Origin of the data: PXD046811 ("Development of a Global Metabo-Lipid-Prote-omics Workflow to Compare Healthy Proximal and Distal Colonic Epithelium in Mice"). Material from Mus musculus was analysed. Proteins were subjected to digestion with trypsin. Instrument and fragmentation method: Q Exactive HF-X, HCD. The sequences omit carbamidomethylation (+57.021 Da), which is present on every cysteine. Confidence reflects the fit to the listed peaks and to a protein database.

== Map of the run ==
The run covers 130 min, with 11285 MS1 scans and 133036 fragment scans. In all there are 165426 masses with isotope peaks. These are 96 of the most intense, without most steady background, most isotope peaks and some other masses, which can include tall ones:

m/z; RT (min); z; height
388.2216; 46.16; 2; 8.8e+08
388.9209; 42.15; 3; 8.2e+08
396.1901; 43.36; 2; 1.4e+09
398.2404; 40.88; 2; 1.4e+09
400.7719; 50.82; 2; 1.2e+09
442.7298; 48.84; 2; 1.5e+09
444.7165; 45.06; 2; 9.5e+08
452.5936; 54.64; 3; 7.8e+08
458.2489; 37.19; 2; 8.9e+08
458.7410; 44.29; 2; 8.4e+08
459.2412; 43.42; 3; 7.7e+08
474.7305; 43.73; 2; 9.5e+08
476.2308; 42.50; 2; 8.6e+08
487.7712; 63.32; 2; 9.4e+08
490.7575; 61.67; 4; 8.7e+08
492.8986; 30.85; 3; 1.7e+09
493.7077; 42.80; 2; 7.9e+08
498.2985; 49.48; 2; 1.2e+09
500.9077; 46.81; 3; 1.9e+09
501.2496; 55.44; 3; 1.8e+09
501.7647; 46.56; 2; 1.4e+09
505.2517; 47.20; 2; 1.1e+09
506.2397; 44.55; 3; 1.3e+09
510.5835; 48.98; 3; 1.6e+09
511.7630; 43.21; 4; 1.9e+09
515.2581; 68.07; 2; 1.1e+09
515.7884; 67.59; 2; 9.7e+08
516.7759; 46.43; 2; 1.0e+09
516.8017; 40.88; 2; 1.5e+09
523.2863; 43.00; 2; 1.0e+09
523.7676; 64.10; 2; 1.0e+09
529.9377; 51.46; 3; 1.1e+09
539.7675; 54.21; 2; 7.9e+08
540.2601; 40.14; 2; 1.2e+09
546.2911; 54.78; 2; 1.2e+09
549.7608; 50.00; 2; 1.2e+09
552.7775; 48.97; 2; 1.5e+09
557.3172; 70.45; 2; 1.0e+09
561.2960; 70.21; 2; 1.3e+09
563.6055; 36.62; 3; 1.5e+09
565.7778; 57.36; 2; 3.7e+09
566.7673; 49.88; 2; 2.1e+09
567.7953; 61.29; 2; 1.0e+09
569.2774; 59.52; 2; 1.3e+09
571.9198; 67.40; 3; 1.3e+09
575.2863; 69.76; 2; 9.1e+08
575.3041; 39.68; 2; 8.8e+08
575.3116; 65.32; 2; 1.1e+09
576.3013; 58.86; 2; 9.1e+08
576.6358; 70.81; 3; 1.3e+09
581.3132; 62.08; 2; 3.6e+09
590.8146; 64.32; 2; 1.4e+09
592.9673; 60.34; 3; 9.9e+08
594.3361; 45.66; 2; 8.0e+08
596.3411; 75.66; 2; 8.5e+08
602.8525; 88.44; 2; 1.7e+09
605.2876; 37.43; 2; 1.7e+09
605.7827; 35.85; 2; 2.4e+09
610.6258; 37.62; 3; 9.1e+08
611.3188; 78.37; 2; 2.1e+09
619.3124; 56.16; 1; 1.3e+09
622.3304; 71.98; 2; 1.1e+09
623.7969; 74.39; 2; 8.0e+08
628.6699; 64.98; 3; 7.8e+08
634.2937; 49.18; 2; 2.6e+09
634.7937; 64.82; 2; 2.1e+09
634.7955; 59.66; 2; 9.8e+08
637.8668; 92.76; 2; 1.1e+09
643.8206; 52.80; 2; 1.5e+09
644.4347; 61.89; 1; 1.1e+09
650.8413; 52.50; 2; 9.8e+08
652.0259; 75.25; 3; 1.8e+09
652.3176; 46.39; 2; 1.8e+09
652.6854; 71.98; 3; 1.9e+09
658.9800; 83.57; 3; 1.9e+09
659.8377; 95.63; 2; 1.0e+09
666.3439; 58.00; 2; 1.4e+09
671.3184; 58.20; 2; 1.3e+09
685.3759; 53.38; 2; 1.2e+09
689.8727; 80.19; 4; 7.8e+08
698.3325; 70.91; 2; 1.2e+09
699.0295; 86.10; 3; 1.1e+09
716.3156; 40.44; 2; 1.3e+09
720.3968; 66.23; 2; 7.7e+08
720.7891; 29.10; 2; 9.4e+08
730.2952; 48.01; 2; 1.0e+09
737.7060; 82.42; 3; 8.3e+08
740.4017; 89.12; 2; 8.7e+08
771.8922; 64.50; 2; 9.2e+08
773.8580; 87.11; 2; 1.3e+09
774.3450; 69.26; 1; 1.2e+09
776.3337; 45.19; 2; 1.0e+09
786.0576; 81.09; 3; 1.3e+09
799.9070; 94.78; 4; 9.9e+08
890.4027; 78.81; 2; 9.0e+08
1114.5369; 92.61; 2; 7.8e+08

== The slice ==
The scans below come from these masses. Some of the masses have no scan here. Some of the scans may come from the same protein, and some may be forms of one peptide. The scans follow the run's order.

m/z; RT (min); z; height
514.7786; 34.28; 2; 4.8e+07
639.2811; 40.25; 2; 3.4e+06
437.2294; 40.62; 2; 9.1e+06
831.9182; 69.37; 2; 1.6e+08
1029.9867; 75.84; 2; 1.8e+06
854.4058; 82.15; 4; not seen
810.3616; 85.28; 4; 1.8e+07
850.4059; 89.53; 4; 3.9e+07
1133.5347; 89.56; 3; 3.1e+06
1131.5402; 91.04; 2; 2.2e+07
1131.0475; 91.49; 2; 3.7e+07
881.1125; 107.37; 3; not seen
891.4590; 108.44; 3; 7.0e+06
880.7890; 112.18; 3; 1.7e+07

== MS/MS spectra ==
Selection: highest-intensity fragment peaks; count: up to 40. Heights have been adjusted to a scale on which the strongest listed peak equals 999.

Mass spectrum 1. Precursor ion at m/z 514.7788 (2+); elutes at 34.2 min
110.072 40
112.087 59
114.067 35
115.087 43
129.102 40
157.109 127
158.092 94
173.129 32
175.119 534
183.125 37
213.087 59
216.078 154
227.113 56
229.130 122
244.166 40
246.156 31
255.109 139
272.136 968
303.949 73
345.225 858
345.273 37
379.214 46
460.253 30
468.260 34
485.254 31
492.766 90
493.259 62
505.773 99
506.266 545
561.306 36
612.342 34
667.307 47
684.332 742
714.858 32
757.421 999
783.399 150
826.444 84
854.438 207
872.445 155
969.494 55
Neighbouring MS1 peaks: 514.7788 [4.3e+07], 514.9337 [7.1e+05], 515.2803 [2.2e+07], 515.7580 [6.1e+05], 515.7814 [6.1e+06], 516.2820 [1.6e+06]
Putative IDs: {"RDPVTDVAR": "99%"}
Annotation: 112.087 (imm. R-17), 157.109 (y(1)-18), 158.092 (y(1)-17), 175.119 (y(1)), 213.087 (internal-DP), 229.130 (y(2)-17), 246.156 (y(2)), 255.109 (b(2)-17), 272.136 (b(2)), 345.225 (y(3)), 379.214 (y(7)^2+), 460.253 (y(4)), 468.260 (b(4)), 505.773 (parent-18^2+), 506.266 (parent-17^2+), 667.307 (b(6)-17), 684.332 (b(6)), 757.421 (y(7)), 783.399 (b(7)), 826.444 (a(8)), 854.438 (b(8)), 872.445 (y(8))

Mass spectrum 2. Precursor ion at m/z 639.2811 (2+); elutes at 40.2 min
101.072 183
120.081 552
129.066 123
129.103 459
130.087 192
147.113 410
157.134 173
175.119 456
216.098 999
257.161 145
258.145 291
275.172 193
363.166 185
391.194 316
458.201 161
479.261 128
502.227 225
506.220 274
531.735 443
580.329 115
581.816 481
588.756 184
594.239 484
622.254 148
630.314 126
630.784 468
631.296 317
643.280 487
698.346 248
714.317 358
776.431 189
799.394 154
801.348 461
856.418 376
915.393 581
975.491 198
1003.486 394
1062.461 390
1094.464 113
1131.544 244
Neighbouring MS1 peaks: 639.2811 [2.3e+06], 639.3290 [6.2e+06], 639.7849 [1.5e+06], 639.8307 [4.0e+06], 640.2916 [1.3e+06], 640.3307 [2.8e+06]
Putative IDs: {"TNFNSAHDTDR": "99%"}
Annotation: 120.081 (imm. F), 175.119 (y(1)), 216.098 (b(2)), 363.166 (b(3)), 391.194 (y(3)), 458.201 (y(8)^2+), 506.220 (y(4)), 531.735 (y(9)^2+), 588.756 (y(10)^2+), 643.280 (y(5)), 714.317 (y(6)), 801.348 (y(7)), 915.393 (y(8)), 1062.461 (y(9))

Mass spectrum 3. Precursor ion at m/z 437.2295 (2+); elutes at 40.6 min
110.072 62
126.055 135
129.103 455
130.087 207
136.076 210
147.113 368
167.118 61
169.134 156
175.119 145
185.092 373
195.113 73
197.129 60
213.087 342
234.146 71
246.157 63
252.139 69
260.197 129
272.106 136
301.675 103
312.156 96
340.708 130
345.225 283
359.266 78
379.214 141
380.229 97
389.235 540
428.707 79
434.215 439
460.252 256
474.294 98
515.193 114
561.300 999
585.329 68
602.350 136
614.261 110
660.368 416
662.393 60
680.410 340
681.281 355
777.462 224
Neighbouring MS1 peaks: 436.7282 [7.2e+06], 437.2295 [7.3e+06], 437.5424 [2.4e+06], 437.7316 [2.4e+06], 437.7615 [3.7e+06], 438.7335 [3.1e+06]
Putative IDs: {"DPVTDVAR isolated at M+1": "99%"}
Annotation: 175.119 (y(1)), 185.092 (a(2)), 213.087 (b(2)), 246.157 (y(2)), 312.156 (b(3)), 345.225 (y(3)), 379.214 (y(7)^2+), 460.252 (y(4)), 561.300 (y(5)), 660.368 (y(6))

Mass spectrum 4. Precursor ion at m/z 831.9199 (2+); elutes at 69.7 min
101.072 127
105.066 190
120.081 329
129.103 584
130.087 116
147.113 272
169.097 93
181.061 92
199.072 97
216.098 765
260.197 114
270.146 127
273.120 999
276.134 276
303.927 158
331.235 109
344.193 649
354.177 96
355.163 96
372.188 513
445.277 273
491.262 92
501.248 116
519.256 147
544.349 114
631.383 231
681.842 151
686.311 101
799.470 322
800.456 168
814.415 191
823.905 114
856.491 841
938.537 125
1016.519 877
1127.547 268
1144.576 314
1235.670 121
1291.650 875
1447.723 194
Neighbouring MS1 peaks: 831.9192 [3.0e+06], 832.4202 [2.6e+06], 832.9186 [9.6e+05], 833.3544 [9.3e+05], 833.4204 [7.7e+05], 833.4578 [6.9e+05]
Putative IDs: {"SQGVFQCGPASVNAIK": "99%"}
Annotation: 101.072 (imm. Q), 120.081 (imm. F), 129.103 (y(1)-18), 130.087 (y(1)-17), 147.113 (y(1)), 169.097 (internal-PA), 199.072 (b(2)-17), 216.098 (b(2)), 260.197 (y(2)), 273.120 (b(3)), 276.134 (internal-FQ), 331.235 (y(3)), 344.193 (a(4)), 354.177 (b(4)-18), 355.163 (b(4)-17), 372.188 (b(4)), 445.277 (y(4)), 491.262 (a(5)), 501.248 (b(5)-18), 519.256 (b(5)), 544.349 (y(5)), 631.383 (y(6)), 799.470 (y(8)), 856.491 (y(9)), 1016.519 (y(10)), 1127.547 (y(11)-17), 1144.576 (y(11)), 1291.650 (y(12))

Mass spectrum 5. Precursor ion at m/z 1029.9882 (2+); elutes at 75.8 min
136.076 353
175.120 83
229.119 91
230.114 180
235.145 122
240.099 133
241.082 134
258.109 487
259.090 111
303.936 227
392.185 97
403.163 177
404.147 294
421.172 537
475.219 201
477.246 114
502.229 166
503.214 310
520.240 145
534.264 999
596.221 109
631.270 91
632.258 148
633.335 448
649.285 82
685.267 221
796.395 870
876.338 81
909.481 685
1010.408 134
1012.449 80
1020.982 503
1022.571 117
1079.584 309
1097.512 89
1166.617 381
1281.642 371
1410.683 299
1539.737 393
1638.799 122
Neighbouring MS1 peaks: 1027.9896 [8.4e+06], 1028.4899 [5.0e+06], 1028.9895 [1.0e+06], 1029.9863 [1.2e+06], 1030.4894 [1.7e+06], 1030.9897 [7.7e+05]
Putative IDs: {"QEYVEEDSGIIYVGSTNR": "99%"}
Annotation: 136.076 (imm. Y), 175.120 (y(1)), 229.119 (internal-VE), 230.114 (a(2)), 240.099 (b(2)-18), 241.082 (b(2)-17), 258.109 (b(2)), 392.185 (internal-EYV), 403.163 (b(3)-18), 404.147 (b(3)-17), 421.172 (b(3)), 477.246 (y(4)), 502.229 (b(4)-18), 503.214 (b(4)-17), 520.240 (b(4)), 534.264 (y(5)), 631.270 (b(5)-18), 632.258 (b(5)-17), 633.335 (y(6)), 649.285 (b(5)), 796.395 (y(7)), 876.338 (b(7)-17), 909.481 (y(8)), 1020.982 (parent-18^2+), 1022.571 (y(9)), 1079.584 (y(10)), 1166.617 (y(11)), 1281.642 (y(12)), 1410.683 (y(13)), 1539.737 (y(14)), 1638.799 (y(15))

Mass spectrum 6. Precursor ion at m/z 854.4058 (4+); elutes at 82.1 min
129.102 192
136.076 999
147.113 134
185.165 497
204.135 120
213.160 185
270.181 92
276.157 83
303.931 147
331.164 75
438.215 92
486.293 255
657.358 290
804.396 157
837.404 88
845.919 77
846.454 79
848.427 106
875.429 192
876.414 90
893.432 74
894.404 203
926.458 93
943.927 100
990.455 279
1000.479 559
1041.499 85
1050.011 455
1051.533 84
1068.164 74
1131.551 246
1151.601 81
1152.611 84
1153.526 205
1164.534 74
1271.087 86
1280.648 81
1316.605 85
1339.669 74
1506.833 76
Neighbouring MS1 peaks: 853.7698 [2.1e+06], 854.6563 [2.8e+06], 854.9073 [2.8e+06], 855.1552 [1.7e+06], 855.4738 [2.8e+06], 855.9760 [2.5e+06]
Putative IDs: {"VITNFNSAHDTDRNLSVDVYYDAM[+15.9949]GNPLEK": "90%"}
Annotation: 129.102 (y(1)-18), 136.076 (imm. Y), 147.113 (y(1)), 185.165 (a(2)), 213.160 (b(2)), 276.157 (y(2)), 438.215 (y(8)^2+), 486.293 (y(4)), 657.358 (y(6)), 804.396 (y(7)), 875.429 (y(8)), 893.432 (b(16)^2+), 926.458 (y(9)-64), 990.455 (y(9)), 1000.479 (b(18)^2+), 1041.499 (b(19)-17^2+), 1050.011 (b(19)^2+), 1068.164 (y(28)^3+), 1131.551 (b(20)^2+), 1153.526 (y(10)), 1316.605 (y(11))

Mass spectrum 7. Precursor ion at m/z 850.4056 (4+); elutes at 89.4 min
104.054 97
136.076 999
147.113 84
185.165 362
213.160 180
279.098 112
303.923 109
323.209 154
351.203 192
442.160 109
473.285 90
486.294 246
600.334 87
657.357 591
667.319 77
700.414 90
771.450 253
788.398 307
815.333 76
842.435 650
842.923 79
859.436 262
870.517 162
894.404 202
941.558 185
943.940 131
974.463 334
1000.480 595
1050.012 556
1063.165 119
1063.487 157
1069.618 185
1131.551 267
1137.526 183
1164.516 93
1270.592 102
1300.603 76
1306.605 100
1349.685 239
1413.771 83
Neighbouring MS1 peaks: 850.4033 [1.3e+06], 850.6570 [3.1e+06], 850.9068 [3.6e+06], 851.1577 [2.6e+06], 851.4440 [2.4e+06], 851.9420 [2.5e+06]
Relative to scan 6, the neutral mass is about 16.00 Da lighter. Shared peaks include that scan's b(2), b(18)^2+, b(19)^2+, b(20)^2+, y(1), y(4) and y(6). Shifted by that mass: that scan's y(7) to 788.398, y(8) to 859.436, y(9) to 974.463, y(10) to 1137.526.
Putative IDs: {"VITNFNSAHDTDRNLSVDVYYDAMGNPLEK": "90%"}
Annotation: 104.054 (imm. M), 136.076 (imm. Y), 147.113 (y(1)), 185.165 (a(2)), 213.160 (b(2)), 279.098 (internal-YD), 442.160 (internal-YYD), 486.294 (y(4)), 600.334 (y(5)), 657.357 (y(6)), 667.319 (b(18)^3+), 788.398 (y(7)), 859.436 (y(8)), 974.463 (y(9)), 1000.480 (b(18)^2+), 1050.012 (b(19)^2+), 1131.551 (b(20)^2+), 1137.526 (y(10)), 1270.592 (b(22)^2+)

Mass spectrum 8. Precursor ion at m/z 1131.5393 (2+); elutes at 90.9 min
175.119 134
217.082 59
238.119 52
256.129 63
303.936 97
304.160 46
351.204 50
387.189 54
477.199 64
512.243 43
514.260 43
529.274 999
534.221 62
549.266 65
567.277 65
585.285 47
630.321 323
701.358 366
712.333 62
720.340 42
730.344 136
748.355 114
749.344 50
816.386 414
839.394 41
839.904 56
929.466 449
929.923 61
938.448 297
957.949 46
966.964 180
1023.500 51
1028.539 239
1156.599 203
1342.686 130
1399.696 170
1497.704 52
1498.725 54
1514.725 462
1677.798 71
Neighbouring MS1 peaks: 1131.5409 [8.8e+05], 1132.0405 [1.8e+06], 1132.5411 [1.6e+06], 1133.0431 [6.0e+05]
Putative IDs: {"TDLGPTYN[+0.9840]GWQVLDATPQER": "99%"}
Annotation: 175.119 (y(1)), 217.082 (b(2)), 238.119 (internal-GPT-18), 256.129 (internal-GPT), 304.160 (y(2)), 387.189 (b(4)), 477.199 (internal-PTYN[+0.9840]), 512.243 (y(4)-17), 529.274 (y(4)), 534.221 (internal-PTYN[+0.9840]G), 567.277 (b(6)-18), 585.285 (b(6)), 630.321 (y(5)), 701.358 (y(6)), 730.344 (b(7)-18), 748.355 (b(7)), 816.386 (y(7)), 839.394 (y(14)^2+), 929.466 (y(8)), 938.448 (y(16)^2+), 957.949 (y(17)-18^2+), 966.964 (y(17)^2+), 1023.500 (y(18)^2+), 1028.539 (y(9)), 1156.599 (y(10)), 1342.686 (y(11)), 1399.696 (y(12)), 1497.704 (y(13)-17), 1514.725 (y(13)), 1677.798 (y(14))

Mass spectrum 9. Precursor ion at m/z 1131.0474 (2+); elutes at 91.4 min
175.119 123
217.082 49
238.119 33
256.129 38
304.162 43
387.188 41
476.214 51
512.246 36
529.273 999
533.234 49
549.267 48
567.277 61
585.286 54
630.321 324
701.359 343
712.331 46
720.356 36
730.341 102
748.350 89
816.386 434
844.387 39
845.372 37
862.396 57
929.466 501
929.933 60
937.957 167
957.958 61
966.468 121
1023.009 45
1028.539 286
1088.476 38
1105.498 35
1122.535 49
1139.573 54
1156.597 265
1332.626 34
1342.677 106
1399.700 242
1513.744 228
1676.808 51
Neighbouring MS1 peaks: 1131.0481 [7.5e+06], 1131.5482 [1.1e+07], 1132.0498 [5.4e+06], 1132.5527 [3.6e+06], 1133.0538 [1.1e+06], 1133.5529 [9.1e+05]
Against scan 8, this peptide measures about 0.98 Da lighter. Recurring here: that scan's y(5), y(6), y(7), y(8), y(9), y(10), y(11) and y(12). Moved by the same mass, divided by the ion's charge: that scan's y(13) to 1513.744, y(14) to 1676.808, y(16)^2+ to 937.957, y(17)^2+ to 966.468, y(18)^2+ to 1023.009.
Putative IDs: {"TDLGPTYNGWQVLDATPQER": "99%"}
Annotation: 175.119 (y(1)), 217.082 (b(2)), 238.119 (internal-GPT-18), 256.129 (internal-GPT), 304.162 (y(2)), 387.188 (b(4)), 476.214 (internal-PTYN), 512.246 (y(4)-17), 529.273 (y(4)), 533.234 (internal-PTYNG), 567.277 (b(6)-18), 585.286 (b(6)), 630.321 (y(5)), 701.359 (y(6)), 720.356 (a(7)), 730.341 (b(7)-18), 748.350 (b(7)), 816.386 (y(7)), 844.387 (b(8)-18), 845.372 (b(8)-17), 862.396 (b(8)), 929.466 (y(8)), 937.957 (y(16)^2+), 957.958 (y(17)-17^2+), 966.468 (y(17)^2+), 1023.009 (y(18)^2+), 1028.539 (y(9)), 1088.476 (b(10)-17), 1105.498 (b(10)), 1122.535 (parent-17^2+), 1139.573 (y(10)-17), 1156.597 (y(10)), 1332.626 (b(12)), 1342.677 (y(11)), 1399.700 (y(12)), 1513.744 (y(13)), 1676.808 (y(14))

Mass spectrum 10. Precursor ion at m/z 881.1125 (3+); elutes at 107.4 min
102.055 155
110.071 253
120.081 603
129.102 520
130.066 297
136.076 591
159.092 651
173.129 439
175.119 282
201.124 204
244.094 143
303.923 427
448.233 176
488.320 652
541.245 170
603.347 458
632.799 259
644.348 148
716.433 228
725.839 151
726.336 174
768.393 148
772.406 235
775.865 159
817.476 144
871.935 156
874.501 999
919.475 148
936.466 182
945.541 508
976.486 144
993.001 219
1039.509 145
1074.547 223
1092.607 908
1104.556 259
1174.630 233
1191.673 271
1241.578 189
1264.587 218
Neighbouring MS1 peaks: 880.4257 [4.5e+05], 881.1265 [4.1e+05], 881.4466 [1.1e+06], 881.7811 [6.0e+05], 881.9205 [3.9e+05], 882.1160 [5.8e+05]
Putative IDs: {"SGFRPVQFGQCWVFAGTLN[+0.9840]TVLR": "99%"}
Annotation: 120.081 (imm. F), 159.092 (imm. W), 173.129 (internal-TV-28), 175.119 (y(1)), 201.124 (internal-TV), 448.233 (b(4)), 488.320 (y(4)), 603.347 (y(5)), 632.799 (b(11)^2+), 644.348 (b(6)), 716.433 (y(6)), 725.839 (b(12)^2+), 726.336 (b(12)^2+ isotope), 772.406 (b(7)), 817.476 (y(7)), 874.501 (y(8)), 919.475 (b(8)), 945.541 (y(9)), 976.486 (b(9)), 1092.607 (y(10)), 1104.556 (b(10)), 1174.630 (y(11)-17), 1191.673 (y(11)), 1264.587 (b(11))

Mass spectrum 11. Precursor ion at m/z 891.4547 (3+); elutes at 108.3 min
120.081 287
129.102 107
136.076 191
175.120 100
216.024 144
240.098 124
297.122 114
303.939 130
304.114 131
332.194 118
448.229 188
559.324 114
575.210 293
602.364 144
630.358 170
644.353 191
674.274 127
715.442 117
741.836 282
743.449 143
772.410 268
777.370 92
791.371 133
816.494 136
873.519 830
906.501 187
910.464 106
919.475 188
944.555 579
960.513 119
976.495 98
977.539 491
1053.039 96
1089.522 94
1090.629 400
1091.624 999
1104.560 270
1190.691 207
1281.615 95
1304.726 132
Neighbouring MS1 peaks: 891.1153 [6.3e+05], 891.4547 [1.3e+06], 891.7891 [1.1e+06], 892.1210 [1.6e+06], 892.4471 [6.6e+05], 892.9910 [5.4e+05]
Relative to scan 10, the neutral mass is about 31.03 Da heavier. The peaks in common include scan 10's b(4), b(6), b(7), b(8), b(9), b(10) and y(1).
Putative IDs: {"SGFRPVQFGQCW[+31.9898]VFAGTLNTVLR": "90%"}
Annotation: 120.081 (imm. F), 175.120 (y(1)), 448.229 (b(4)), 602.364 (y(5)), 644.353 (b(6)), 715.442 (y(6)), 741.836 (b(12)^2+), 772.410 (b(7)), 791.371 (b(13)^2+), 816.494 (y(7)), 873.519 (y(8)), 919.475 (b(8)), 944.555 (y(9)), 976.495 (b(9)), 1091.624 (y(10)), 1104.560 (b(10)), 1190.691 (y(11))

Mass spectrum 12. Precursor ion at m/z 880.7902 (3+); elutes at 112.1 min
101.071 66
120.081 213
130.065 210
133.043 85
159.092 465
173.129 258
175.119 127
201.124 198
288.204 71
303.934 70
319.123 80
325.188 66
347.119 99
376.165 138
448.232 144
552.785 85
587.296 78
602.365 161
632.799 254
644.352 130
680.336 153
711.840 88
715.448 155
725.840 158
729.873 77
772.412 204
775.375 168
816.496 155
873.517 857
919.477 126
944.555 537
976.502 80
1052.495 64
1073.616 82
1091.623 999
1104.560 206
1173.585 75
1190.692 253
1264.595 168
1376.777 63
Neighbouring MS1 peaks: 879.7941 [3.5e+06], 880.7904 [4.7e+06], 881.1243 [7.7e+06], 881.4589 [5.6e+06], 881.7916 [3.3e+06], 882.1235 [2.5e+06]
Relative to scan 10, the neutral mass is about 0.97 Da lighter. Shared peaks include scan 10's b(7), b(8), b(9), b(10), b(11), b(11)^2+, b(12)^2+ and y(1). Moved by the same mass: that scan's y(5) to 602.365, y(7) to 816.496, y(8) to 873.517, y(9) to 944.555, y(10) to 1091.623.
Putative IDs: {"SGFRPVQFGQCWVFAGTLNTVLR": "99%"}
Annotation: 101.071 (imm. Q), 120.081 (imm. F), 133.043 (imm. C(cam)), 159.092 (imm. W), 173.129 (internal-TV-28), 175.119 (y(1)), 201.124 (internal-TV), 288.204 (y(2)), 319.123 (internal-CW-28), 325.188 (internal-PVQ), 347.119 (internal-CW), 448.232 (b(4)), 552.785 (b(10)^2+), 602.365 (y(5)), 632.799 (b(11)^2+), 644.352 (b(6)), 715.448 (y(6)), 725.840 (b(12)^2+), 772.412 (b(7)), 775.375 (b(13)^2+), 816.496 (y(7)), 873.517 (y(8)), 919.477 (b(8)), 944.555 (y(9)), 976.502 (b(9)), 1073.616 (y(10)-18), 1091.623 (y(10)), 1104.560 (b(10)), 1190.692 (y(11)), 1264.595 (b(11)), 1376.777 (y(12))

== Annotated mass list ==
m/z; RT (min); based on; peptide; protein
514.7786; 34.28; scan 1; RDPVTDVAR; Tgm3
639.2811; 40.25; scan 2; TNFNSAHDTDR; Tgm3
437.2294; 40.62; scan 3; DPVTDVAR isolated at M+1; Tgm3
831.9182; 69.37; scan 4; SQGVFQCGPASVNAIK; Tgm3
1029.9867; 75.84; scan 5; QEYVEEDSGIIYVGSTNR; Tgm3
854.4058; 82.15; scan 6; VITNFNSAHDTDRNLSVDVYYDAM[+15.9949]GNPLEK; Tgm3
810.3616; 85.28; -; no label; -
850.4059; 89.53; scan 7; VITNFNSAHDTDRNLSVDVYYDAMGNPLEK; Tgm3
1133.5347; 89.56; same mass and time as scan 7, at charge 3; VITNFNSAHDTDRNLSVDVYYDAMGNPLEK; Tgm3
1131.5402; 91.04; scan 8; TDLGPTYN[+0.9840]GWQVLDATPQER; Tgm3
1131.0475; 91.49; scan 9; TDLGPTYNGWQVLDATPQER; Tgm3
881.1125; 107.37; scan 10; SGFRPVQFGQCWVFAGTLN[+0.9840]TVLR; Tgm3
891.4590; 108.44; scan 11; SGFRPVQFGQCW[+31.9898]VFAGTLNTVLR; Tgm3
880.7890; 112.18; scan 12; SGFRPVQFGQCWVFAGTLNTVLR; Tgm3

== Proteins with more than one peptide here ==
- Scans 1, 2, 3, 4, 5, 6, 7, 8, 9, 10, 11 and 12: 8 peptides of Protein-glutamine gamma-glutamyltransferase E (Tgm3, Q08189). These scans cover residues 153-170, 201-209, 263-285, 293-322 and 341-376 of its 693 residues.